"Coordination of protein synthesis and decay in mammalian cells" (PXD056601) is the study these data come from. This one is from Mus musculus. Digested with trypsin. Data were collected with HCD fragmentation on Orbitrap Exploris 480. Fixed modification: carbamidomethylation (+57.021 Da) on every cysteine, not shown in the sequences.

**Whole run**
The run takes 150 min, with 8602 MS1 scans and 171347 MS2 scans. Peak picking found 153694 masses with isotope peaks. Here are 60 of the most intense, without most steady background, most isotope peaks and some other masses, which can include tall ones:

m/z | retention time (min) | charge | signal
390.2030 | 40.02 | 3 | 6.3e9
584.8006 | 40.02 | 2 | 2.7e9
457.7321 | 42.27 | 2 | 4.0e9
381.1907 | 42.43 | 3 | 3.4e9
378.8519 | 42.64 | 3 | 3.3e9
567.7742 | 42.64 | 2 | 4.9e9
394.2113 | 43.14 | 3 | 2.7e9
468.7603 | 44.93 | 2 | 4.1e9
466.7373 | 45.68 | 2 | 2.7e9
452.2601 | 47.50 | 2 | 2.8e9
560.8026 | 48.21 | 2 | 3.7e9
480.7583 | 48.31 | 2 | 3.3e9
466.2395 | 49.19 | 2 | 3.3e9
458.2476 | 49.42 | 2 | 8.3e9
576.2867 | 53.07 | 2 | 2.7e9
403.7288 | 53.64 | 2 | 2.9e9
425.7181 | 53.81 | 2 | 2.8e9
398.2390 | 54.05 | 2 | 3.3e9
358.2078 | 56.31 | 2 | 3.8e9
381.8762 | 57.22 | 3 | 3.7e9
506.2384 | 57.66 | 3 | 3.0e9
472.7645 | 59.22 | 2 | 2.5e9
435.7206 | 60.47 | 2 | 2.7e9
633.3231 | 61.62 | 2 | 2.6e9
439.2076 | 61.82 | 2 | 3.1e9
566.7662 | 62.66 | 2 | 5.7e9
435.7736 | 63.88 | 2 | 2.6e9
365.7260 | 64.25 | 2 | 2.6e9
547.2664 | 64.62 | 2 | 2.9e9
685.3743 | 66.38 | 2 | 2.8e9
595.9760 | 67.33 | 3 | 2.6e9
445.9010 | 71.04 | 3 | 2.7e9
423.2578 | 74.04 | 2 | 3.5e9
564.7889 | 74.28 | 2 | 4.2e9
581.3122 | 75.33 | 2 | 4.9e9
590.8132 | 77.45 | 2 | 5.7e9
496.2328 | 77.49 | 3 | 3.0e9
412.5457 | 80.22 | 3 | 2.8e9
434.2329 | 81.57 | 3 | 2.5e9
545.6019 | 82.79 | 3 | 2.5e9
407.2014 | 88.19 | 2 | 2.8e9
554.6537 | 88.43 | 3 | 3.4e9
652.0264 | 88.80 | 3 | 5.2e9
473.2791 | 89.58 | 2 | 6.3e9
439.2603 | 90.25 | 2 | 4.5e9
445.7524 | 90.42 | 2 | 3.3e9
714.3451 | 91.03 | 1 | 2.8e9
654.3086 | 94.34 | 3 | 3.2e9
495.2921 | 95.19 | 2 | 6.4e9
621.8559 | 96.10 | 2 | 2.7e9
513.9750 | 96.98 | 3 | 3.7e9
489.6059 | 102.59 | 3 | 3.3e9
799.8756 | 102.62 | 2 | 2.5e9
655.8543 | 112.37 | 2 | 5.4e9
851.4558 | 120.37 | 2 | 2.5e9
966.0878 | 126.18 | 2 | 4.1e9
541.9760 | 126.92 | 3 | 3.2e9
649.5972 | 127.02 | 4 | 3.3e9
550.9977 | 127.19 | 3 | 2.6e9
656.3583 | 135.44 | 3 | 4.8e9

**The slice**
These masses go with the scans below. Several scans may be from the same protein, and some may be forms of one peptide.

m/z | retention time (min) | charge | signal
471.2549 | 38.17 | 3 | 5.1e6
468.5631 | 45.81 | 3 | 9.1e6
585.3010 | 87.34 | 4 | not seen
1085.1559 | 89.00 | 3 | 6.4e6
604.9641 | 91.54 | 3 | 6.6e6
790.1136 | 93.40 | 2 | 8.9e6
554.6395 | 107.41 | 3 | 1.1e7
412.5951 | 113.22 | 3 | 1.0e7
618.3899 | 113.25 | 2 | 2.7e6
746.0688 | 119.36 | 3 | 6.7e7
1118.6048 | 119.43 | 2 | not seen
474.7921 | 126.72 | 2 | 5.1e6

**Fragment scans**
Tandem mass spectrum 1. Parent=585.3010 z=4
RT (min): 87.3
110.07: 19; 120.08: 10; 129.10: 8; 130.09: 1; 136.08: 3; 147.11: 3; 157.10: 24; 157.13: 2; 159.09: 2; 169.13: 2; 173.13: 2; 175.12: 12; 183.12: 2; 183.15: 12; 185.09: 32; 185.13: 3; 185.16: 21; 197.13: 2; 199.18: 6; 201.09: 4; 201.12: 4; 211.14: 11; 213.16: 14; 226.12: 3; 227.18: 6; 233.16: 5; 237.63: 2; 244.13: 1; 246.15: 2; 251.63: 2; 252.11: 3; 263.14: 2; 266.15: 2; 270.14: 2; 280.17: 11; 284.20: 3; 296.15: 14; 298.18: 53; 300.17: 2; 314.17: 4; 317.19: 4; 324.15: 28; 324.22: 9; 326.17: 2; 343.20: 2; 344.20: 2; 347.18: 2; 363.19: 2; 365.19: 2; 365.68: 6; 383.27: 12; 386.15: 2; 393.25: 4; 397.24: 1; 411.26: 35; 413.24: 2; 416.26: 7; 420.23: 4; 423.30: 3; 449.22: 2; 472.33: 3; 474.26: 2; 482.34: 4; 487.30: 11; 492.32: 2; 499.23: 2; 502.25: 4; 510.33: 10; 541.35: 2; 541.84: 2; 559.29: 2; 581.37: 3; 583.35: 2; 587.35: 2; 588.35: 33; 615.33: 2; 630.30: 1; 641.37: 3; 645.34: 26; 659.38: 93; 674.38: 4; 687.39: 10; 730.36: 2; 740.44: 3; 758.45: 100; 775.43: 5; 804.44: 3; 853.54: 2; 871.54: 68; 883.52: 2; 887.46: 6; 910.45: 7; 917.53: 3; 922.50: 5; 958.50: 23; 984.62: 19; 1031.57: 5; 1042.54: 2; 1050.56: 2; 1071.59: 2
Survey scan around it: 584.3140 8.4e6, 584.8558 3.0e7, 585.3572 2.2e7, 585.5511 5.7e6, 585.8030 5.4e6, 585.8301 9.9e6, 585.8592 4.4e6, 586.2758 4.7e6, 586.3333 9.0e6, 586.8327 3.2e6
ID: HLNHLDISDDKQFTSDIALR 0.90
Protein: Protein zyg-11 homolog B (Zyg11b, Q3UFS0)
Marked peaks:
110.07	Imm-H
120.08	Imm-F
175.12	y1
251.63	b4²⁺
347.18	b3-H2O
365.19	b3
365.68	b6²⁺
472.33	y4
474.26	a4
502.25	b4
587.35	y5
615.33	b5
674.38	y6
730.36	b6
775.43	y7
910.45	y16-NH3²⁺
922.50	y8
1050.56	y9
Likely interfering peptide: SPILVATAVAAR/2 at m/z 584.85, with b2 185.09, y2 246.15, b3 298.18, y3 317.19, b4 411.26, y4 416.26, y5 487.30, b5 510.33, y6 588.35, y7 659.38, y8 758.45, y9 871.54, y10 984.62

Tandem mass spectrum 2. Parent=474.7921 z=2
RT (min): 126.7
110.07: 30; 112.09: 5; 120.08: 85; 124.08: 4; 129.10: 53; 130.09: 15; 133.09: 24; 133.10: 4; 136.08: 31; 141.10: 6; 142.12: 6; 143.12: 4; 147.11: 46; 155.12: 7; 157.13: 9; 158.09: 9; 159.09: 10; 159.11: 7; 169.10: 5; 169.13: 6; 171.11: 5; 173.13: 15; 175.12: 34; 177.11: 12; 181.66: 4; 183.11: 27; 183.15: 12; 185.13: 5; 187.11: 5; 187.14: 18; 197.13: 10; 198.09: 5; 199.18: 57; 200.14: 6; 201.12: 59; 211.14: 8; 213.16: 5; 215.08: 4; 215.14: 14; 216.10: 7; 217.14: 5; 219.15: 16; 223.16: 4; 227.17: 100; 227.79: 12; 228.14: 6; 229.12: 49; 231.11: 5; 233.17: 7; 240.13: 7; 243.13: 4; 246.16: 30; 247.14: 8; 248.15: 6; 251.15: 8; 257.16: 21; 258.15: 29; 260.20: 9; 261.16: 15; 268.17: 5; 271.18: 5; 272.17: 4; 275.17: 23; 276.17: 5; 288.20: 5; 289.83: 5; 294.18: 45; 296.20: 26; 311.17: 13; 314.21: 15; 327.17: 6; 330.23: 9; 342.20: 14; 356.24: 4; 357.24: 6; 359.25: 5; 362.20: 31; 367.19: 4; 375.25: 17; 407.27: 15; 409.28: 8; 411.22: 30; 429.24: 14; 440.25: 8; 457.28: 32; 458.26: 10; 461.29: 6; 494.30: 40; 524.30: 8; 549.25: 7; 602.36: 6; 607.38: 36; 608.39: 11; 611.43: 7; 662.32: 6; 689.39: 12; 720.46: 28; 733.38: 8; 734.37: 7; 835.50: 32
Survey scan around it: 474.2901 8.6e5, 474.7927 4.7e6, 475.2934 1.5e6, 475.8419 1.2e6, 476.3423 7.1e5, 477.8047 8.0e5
ID: LDILSIFK 0.99
Protein: Zinc finger protein 516 (Znf516, Q7TSH3)
Marked peaks:
120.08	Imm-F
129.10	y1-H2O
130.09	y1-NH3
147.11	y1
201.12	a2
229.12	b2
276.17	y2-H2O
294.18	y2
314.21	a3
342.20	b3
407.27	y3
429.24	int DILS
494.30	y4
524.30	b5-H2O
607.38	y5
720.46	y6
835.50	y7

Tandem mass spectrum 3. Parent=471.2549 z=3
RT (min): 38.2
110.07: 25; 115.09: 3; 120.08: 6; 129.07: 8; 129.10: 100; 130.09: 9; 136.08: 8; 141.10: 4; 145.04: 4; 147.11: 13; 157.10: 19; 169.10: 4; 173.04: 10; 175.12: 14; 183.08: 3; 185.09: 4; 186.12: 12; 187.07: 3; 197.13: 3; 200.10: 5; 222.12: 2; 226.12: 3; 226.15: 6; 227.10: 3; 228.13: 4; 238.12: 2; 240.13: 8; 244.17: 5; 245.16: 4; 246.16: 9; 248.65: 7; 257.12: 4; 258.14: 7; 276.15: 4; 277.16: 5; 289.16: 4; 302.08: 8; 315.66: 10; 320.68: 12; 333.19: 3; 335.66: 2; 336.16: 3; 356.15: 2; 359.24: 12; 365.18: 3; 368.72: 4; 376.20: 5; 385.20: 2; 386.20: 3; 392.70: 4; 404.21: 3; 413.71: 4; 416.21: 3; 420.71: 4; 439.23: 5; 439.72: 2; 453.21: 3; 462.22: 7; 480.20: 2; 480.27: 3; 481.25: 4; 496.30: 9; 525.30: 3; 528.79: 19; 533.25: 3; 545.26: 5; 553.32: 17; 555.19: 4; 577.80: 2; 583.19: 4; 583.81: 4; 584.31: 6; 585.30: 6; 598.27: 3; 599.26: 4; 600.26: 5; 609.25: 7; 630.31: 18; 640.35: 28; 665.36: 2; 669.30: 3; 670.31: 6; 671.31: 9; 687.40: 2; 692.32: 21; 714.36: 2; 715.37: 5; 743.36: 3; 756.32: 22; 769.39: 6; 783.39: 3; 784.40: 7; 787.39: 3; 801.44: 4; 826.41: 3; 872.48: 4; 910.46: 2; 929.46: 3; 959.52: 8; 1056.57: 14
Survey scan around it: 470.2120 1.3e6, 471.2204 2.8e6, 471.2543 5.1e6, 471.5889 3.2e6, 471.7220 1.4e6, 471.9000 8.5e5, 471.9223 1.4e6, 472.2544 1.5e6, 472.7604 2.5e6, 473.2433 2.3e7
ID: VGAQPSANSKPVEK 0.99
Protein: Zinc finger protein 516 (Znf516, Q7TSH3)
Marked peaks:
129.10	a2
130.09	y1-NH3
147.11	y1
157.10	b2
228.13	b3
257.12	int GAQ
258.14	y2-H2O
276.15	y2
528.79	y10²⁺
583.81	y11-H2O²⁺
584.31	y11-NH3²⁺
585.30	int PSANSK
687.40	y6
801.44	y7
872.48	y8
959.52	y9
1056.57	y10

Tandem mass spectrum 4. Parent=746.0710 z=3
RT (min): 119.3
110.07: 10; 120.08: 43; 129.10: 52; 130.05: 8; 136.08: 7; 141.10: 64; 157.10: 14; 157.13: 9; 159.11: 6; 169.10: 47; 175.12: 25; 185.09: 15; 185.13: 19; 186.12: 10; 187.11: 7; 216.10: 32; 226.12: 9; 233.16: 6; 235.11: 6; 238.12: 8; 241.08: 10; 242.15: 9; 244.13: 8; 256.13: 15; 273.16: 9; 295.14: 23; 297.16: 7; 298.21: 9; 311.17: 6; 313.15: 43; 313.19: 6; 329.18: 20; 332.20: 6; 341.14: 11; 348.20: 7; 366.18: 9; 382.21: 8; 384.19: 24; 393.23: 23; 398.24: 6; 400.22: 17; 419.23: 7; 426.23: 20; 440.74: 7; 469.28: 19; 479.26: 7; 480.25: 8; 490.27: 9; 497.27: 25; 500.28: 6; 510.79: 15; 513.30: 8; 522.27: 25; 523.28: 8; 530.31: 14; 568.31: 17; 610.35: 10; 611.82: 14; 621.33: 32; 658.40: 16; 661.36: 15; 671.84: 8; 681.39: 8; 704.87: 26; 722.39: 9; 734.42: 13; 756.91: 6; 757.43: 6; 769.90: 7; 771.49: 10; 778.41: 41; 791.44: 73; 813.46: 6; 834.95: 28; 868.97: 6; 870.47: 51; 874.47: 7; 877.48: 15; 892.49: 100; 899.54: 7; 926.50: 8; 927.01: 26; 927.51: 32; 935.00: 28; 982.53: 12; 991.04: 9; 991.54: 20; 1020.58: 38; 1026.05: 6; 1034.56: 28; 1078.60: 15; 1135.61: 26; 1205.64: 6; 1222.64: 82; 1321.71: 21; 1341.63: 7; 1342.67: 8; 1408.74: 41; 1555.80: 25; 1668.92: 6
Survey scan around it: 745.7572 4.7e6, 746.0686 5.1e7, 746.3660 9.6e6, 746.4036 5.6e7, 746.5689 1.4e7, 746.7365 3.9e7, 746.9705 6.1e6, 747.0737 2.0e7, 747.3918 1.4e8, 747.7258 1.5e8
ID: APSQLALFSVSDKTGLVEFAR 0.99
Protein: Bifunctional purine biosynthesis protein ATIC (Atic, Q9CWJ9)
Marked peaks:
120.08	Imm-F
141.10	a2
157.10	int PS-CO
157.13	int LA-CO
159.11	int SV-CO
169.10	b2
175.12	y1
185.09	int PS
185.13	int LA
187.11	int SV
216.10	int SQ
235.11	int FS
238.12	b3-H2O
242.15	int QL
244.13	int DK
256.13	b3
295.14	int PSQ-H2O
298.21	int LAL
311.17	y5²⁺
313.15	int PSQ
313.19	int QLA
329.18	int SQL
332.20	int ALF
366.18	b4-H2O
384.19	b4
393.23	y3
400.22	int SQLA
419.23	int ALFS
426.23	int PSQL
469.28	a5
479.26	b5-H2O
480.25	b5-NH3
497.27	b5
510.79	y9²⁺
522.27	y4
568.31	b6
610.35	int PSQLAL
611.82	y11²⁺
621.33	y5
661.36	y12²⁺
681.39	b7
704.87	y13²⁺
722.39	y20³⁺
734.42	y6
769.90	y14-NH3²⁺
778.41	y14²⁺
791.44	y7
834.95	y15²⁺
870.47	y16²⁺
874.47	y8-H2O
892.49	y8
927.01	y17²⁺
927.51	y17²⁺ iso1
982.53	y18-NH3²⁺
991.04	y18²⁺
991.54	y18²⁺ iso1
1020.58	y9
1026.05	y19-NH3²⁺
1034.56	y19²⁺
1135.61	y10
1222.64	y11
1321.71	y12
1408.74	y13
1555.80	y14

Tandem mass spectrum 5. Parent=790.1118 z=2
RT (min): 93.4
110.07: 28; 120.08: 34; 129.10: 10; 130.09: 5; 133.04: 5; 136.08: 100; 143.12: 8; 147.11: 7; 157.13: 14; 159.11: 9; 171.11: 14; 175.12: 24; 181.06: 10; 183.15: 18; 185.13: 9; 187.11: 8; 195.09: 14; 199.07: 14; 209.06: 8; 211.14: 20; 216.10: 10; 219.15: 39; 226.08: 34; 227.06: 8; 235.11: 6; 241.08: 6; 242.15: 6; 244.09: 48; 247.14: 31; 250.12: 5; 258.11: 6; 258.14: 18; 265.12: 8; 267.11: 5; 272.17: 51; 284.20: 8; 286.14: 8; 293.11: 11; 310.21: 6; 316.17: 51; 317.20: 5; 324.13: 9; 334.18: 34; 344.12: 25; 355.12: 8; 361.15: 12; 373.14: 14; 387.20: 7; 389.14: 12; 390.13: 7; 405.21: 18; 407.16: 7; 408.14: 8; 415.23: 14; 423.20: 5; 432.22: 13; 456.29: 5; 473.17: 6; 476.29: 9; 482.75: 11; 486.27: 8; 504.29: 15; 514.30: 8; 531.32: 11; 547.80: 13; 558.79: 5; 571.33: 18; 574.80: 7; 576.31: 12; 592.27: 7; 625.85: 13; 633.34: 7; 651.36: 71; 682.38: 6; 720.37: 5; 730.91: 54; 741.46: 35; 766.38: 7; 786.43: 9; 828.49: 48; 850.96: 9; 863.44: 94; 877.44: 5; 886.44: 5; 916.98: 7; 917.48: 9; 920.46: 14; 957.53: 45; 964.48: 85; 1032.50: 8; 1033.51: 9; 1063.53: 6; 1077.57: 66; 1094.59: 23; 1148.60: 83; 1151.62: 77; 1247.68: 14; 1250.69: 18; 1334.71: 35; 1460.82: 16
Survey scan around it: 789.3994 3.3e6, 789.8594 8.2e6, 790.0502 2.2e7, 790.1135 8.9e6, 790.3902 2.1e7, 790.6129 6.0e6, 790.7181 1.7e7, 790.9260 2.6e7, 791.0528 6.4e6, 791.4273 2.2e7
ID: none found
Seems to contain ions of: VFSVAITPDHLEPR/2 at m/z 790.92, with y1 175.12, b2 247.14, y2 272.17, b3 334.18, y4 514.30, y5 651.36, y6 766.38, y7 863.44, y8 964.48, y9 1077.57, y10 1148.60, y11 1247.68, y12 1334.71

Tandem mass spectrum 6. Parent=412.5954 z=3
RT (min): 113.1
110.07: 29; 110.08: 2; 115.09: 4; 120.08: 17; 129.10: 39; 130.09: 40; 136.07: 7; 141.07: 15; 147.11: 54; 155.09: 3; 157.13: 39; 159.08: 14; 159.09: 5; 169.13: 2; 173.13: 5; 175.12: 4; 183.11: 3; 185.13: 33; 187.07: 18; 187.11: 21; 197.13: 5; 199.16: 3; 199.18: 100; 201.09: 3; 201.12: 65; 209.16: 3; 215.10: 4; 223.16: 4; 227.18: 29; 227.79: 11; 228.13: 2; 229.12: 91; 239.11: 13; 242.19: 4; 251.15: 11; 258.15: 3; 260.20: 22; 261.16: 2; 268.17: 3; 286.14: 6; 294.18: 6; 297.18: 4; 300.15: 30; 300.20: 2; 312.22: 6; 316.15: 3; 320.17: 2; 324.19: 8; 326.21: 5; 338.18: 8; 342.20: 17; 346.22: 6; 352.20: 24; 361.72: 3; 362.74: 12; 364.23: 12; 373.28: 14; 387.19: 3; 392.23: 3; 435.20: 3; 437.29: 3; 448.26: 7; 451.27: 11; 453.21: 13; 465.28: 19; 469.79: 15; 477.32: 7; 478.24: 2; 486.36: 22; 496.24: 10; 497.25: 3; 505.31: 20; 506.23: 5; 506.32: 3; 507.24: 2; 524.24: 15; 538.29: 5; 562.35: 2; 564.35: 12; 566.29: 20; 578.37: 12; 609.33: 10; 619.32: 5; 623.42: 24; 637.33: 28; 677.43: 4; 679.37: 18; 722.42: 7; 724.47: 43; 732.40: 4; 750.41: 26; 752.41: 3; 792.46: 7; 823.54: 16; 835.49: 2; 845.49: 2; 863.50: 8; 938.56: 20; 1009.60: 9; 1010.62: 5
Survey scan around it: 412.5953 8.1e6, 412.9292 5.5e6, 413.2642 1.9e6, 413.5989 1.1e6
ID: LLADVTHLLLK 0.99
Protein: Protein zyg-11 homolog B (Zyg11b, Q3UFS0)
Marked peaks:
110.07	Imm-H
129.10	y1-H2O
130.09	y1-NH3
147.11	y1
199.18	a2
209.16	b2-H2O
227.18	b2
242.19	y2-H2O
260.20	y2
286.14	int ADV
300.15	int LAD
312.22	y5²⁺
316.15	int DVT
320.17	int VTH-H2O
338.18	int VTH
352.20	int THL
362.74	y6²⁺
364.23	int HLL
373.28	y3
387.19	int ADVT
451.27	int VTHL
453.21	int DVTH
465.28	int THLL
469.79	y8²⁺
477.32	int HLLL
486.36	y4
505.31	y9²⁺
623.42	y5
722.42	a7
724.47	y6
732.40	b7-H2O
750.41	b7
823.54	y7
845.49	b8-H2O
863.50	b8
938.56	y8
1009.60	y9

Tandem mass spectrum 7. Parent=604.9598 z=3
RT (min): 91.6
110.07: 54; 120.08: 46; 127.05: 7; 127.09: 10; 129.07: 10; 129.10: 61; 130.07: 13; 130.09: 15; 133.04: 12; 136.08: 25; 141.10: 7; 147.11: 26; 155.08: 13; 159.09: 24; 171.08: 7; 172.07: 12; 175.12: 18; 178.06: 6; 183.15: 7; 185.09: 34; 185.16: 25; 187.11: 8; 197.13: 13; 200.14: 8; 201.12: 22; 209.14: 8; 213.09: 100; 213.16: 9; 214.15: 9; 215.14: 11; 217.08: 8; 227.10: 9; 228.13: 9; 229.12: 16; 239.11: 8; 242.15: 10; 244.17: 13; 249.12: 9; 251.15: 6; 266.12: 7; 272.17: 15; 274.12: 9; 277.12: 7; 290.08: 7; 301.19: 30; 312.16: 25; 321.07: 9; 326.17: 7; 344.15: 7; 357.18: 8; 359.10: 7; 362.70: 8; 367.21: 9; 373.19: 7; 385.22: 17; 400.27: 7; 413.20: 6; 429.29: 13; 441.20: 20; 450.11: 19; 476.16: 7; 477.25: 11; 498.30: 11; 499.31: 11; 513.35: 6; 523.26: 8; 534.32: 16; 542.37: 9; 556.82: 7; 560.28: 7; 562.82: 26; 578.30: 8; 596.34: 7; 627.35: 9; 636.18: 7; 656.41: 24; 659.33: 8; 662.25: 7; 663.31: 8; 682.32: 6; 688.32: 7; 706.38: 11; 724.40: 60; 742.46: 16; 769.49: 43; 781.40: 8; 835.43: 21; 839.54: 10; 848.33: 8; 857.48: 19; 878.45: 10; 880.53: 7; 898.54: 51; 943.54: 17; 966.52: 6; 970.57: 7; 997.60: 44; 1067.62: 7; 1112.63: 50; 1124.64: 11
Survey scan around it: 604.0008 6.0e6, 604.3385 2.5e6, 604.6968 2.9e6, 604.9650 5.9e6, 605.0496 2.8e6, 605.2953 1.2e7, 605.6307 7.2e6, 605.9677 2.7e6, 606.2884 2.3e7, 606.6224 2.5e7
ID: VLCCEWLQPEIHTK 0.90
Protein: Zinc finger and SCAN domain-containing protein 21 (Zscan21, Q07231)
Marked peaks:
110.07	Imm-H
129.10	y1-H2O
130.09	y1-NH3
133.04	Imm-C(cam)
147.11	y1
159.09	Imm-W
185.16	a2
213.16	b2
362.70	y6²⁺
367.21	y3-H2O
373.19	b3
385.22	y3
450.11	int CCE
476.16	int CEW
477.25	int PEIH
498.30	y4
578.30	int PEIHT
627.35	y5
662.25	b5
706.38	y6-H2O
724.40	y6
835.43	y7-NH3
848.33	b6

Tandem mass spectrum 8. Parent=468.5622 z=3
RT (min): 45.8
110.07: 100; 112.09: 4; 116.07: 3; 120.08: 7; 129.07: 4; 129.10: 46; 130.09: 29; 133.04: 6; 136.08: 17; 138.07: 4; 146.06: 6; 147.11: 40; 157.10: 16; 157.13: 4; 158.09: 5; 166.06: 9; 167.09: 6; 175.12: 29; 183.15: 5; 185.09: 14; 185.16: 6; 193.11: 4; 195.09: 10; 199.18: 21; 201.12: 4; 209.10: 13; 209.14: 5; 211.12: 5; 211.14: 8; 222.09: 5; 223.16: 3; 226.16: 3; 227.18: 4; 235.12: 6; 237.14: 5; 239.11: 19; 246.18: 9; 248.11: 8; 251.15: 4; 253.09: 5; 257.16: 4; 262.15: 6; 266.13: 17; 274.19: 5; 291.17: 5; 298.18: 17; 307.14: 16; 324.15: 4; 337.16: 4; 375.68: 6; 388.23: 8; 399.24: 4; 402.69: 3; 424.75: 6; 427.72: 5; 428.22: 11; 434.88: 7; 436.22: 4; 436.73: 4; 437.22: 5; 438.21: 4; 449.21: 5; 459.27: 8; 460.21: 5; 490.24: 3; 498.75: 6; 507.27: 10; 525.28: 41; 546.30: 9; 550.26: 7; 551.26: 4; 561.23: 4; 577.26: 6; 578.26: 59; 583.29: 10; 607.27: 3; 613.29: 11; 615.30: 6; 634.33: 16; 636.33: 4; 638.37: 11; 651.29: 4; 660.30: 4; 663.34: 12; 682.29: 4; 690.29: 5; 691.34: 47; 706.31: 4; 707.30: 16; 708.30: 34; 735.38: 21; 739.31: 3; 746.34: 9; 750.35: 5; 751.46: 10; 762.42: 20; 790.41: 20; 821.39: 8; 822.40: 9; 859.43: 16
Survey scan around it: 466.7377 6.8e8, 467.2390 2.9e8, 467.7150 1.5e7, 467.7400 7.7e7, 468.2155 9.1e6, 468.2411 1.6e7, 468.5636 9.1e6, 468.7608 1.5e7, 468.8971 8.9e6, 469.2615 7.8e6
ID: THLVDRPYDCK 0.45
Protein: Zinc finger and SCAN domain-containing protein 21 (Zscan21, Q07231), if the peptide is right
Marked peaks:
110.07	Imm-H
112.09	Imm-R-NH3
129.10	y1-H2O
130.09	y1-NH3
133.04	Imm-C(cam)
136.08	Imm-Y
147.11	y1
211.12	a2
239.11	b2
307.14	y2
434.88	y10³⁺
583.29	y9²⁺
682.29	y5

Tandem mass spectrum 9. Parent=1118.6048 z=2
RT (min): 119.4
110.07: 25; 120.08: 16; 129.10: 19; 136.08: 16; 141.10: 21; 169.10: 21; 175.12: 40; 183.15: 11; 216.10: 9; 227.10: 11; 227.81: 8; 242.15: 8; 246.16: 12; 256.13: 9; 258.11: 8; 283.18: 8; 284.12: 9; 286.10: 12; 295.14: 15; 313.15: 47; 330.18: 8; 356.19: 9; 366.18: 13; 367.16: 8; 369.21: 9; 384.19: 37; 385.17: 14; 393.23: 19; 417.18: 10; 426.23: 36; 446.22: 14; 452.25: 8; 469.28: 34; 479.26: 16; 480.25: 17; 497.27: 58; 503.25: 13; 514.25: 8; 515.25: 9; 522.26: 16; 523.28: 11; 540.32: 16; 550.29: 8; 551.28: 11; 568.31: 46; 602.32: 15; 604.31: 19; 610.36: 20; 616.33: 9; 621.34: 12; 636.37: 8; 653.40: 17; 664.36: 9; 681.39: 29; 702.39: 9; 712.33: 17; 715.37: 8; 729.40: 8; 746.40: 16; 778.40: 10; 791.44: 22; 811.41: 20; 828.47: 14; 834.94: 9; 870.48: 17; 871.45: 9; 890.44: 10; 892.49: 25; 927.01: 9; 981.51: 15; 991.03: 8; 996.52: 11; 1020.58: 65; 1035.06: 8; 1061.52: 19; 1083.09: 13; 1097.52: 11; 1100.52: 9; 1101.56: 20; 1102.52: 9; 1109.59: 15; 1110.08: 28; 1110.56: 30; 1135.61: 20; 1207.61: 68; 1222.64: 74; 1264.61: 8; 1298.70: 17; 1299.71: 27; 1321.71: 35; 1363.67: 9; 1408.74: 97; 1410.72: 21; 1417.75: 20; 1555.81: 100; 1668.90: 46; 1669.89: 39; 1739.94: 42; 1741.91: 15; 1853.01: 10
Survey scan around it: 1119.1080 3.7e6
Same neutral mass as scan 4, in a different charge state and at about the same time. Recurring here: that scan's y11, y12, y13, y14, y14²⁺, y16²⁺, y17²⁺ and y18²⁺.
ID: APSQLALFSVSDKTGLVEFAR 0.99
Protein: Bifunctional purine biosynthesis protein ATIC (Atic, Q9CWJ9)
Marked peaks:
120.08	Imm-F
141.10	a2
169.10	b2
175.12	y1
216.10	int SQ
242.15	int QL
246.16	y2
256.13	b3
295.14	int PSQ-H2O
313.15	int PSQ
356.19	a4
366.18	b4-H2O
367.16	b4-NH3
384.19	b4
393.23	y3
426.23	int PSQL
469.28	a5
479.26	b5-H2O
480.25	b5-NH3
497.27	b5
522.26	y4
550.29	b6-H2O
551.28	b6-NH3
568.31	b6
604.31	y5-NH3
610.36	int PSQLAL
621.34	y5
653.40	a7
664.36	b7-NH3
681.39	b7
778.40	y14²⁺
791.44	y7
870.48	y16²⁺
892.49	y8
927.01	y17²⁺
991.03	y18²⁺
1020.58	y9
1083.09	y20²⁺
1109.59	p-H2O²⁺
1110.08	p-NH3²⁺
1135.61	y10
1222.64	y11
1321.71	y12
1408.74	y13
1555.81	y14
1668.90	y15
1739.94	y16
1853.01	y17

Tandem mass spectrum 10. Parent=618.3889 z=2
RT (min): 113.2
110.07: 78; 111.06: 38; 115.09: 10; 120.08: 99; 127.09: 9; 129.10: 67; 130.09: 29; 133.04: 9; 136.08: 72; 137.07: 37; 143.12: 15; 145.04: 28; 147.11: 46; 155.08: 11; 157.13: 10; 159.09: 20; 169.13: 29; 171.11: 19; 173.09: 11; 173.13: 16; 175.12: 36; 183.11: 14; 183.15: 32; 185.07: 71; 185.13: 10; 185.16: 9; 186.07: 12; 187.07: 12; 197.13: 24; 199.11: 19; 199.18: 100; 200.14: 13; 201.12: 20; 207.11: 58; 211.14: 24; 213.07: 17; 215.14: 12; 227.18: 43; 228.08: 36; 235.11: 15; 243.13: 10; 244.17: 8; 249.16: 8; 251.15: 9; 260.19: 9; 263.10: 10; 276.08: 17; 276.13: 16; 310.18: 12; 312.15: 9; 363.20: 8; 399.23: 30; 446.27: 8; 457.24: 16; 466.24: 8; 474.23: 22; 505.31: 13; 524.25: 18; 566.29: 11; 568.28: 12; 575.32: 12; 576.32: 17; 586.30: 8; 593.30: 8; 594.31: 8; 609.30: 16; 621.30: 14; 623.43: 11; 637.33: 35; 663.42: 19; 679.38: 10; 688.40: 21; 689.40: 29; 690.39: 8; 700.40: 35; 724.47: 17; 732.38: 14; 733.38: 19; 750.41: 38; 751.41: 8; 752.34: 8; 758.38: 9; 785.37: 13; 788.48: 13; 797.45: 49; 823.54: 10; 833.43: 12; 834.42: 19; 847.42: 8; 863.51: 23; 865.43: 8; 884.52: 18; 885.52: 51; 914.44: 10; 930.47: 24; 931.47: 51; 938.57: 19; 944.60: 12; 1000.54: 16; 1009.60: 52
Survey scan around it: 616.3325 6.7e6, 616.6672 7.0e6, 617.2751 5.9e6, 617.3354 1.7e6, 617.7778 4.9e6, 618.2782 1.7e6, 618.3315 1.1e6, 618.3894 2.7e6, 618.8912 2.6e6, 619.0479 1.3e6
The same neutral mass as scan 6, in a different charge state and at about the same time. Shared peaks include scan 6's b8, y1, y2, y6, y7, y8, y9 and y9²⁺.
ID: LLADVTHLLLK 0.99
Protein: Protein zyg-11 homolog B (Zyg11b, Q3UFS0)
Marked peaks:
110.07	Imm-H
129.10	y1-H2O
130.09	y1-NH3
147.11	y1
199.18	a2
227.18	b2
260.19	y2
505.31	y9²⁺
724.47	y6
750.41	b7
823.54	y7
863.51	b8
938.57	y8
1009.60	y9
Likely interfering peptide: KPPVLQPLALPPELSVR/3 at m/z 618.71, with y1 175.12, b6 663.42, y6 700.40, y7 797.45, b9 944.60

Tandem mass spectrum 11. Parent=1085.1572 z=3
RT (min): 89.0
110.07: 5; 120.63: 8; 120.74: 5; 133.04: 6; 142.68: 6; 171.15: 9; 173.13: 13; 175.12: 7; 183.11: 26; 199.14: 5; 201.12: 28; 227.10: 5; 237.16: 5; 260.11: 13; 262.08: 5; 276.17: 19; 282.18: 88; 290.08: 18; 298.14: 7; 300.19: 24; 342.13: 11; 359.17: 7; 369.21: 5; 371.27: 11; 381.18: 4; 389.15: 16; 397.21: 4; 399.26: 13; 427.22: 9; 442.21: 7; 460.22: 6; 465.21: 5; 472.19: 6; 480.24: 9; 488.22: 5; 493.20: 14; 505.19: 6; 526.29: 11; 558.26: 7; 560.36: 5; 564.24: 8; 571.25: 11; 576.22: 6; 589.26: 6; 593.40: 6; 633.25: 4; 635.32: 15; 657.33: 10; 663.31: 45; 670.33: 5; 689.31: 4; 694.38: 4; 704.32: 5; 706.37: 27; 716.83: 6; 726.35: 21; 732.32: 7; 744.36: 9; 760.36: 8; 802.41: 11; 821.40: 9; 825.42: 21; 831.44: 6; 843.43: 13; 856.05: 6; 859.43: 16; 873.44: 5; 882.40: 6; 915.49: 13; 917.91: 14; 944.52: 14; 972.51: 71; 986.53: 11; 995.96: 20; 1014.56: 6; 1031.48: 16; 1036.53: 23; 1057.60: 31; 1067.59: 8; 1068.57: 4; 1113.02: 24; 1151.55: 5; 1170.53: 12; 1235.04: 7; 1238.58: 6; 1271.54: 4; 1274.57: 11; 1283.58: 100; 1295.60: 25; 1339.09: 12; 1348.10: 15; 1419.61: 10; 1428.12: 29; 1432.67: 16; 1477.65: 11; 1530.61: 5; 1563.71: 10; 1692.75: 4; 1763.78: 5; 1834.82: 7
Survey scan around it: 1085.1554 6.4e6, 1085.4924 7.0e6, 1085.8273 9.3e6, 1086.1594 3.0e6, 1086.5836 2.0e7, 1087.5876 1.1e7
ID: VTVVCEPEDYAGVAAEMHGSDSKDTSLETR 0.99
Protein: Bifunctional purine biosynthesis protein ATIC (Atic, Q9CWJ9)
Marked peaks:
110.07	Imm-H
133.04	Imm-C(cam)
171.15	int VV-CO
173.13	a2
175.12	y1
183.11	b2-H2O
199.14	int VV
201.12	b2
227.10	int EP
260.11	int VC
262.08	int CE-CO
276.17	y2
282.18	b3-H2O
290.08	int CE
300.19	b3
342.13	int PED
359.17	int VVC
371.27	a4
389.15	int VCE
399.26	b4
460.22	int TVVC
488.22	int VVCE
505.19	int PEDY
633.25	int PEDYAG
670.33	b6-H2O
706.37	y6
716.83	y13²⁺
821.40	y7
882.40	y16²⁺
917.91	y17²⁺
995.96	y19²⁺
1031.48	y20²⁺
1036.53	y9
1113.02	y21²⁺
1151.55	y10
1170.53	y22²⁺
1235.04	y23²⁺
1238.58	y11
1283.58	y24²⁺
1295.60	y12
1339.09	y25-H2O²⁺
1348.10	y25²⁺
1419.61	y26-NH3²⁺
1428.12	y26²⁺
1432.67	y13
1477.65	y27²⁺
1563.71	y14
1692.75	y15
1763.78	y16
1834.82	y17

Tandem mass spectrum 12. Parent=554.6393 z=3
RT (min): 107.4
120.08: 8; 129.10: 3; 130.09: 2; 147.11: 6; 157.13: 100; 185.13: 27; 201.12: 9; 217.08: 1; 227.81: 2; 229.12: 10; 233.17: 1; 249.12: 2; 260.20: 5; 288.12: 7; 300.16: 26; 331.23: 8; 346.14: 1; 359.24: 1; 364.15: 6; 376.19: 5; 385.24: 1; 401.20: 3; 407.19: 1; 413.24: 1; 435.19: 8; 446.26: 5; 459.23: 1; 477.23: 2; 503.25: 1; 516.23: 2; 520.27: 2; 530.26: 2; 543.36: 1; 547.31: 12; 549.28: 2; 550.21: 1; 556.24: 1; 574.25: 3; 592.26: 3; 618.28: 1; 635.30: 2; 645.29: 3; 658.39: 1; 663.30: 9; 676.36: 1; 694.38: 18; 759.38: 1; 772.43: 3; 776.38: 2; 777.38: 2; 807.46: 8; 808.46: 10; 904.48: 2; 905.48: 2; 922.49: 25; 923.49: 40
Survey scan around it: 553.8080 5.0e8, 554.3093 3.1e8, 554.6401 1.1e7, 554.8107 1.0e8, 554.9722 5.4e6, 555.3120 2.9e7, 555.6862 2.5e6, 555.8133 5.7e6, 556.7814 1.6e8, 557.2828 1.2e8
ID: no confident match

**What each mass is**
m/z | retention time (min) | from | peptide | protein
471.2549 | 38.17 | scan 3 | VGAQPSANSKPVEK | Znf516
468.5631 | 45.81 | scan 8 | THLVDRPYDCK (only a guess) | Zscan21, if the peptide is right
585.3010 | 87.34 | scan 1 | HLNHLDISDDKQFTSDIALR | Zyg11b
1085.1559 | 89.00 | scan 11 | VTVVCEPEDYAGVAAEMHGSDSKDTSLETR | Atic
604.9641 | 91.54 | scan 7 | VLCCEWLQPEIHTK | Zscan21
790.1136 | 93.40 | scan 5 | unknown | -
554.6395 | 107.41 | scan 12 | unknown | -
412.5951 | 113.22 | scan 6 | LLADVTHLLLK | Zyg11b
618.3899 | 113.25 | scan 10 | LLADVTHLLLK | Zyg11b
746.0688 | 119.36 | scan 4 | APSQLALFSVSDKTGLVEFAR | Atic
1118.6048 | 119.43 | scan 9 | APSQLALFSVSDKTGLVEFAR | Atic
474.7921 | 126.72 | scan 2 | LDILSIFK | Znf516

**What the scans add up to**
- Scans 1, 6 and 10: 2 peptides of Protein zyg-11 homolog B (Zyg11b, Q3UFS0). These scans cover residues 238-257 and 403-413 of its 744 residues.
- Scans 2 and 3: 2 peptides of Zinc finger protein 516 (Znf516, Q7TSH3). These scans cover residues 932-945 and 1044-1051 of its 1157 residues.
- Scans 4, 9 and 11: 2 peptides of Bifunctional purine biosynthesis protein ATIC (Atic, Q9CWJ9). These scans cover residues 2-22 and 142-171 of its 592 residues.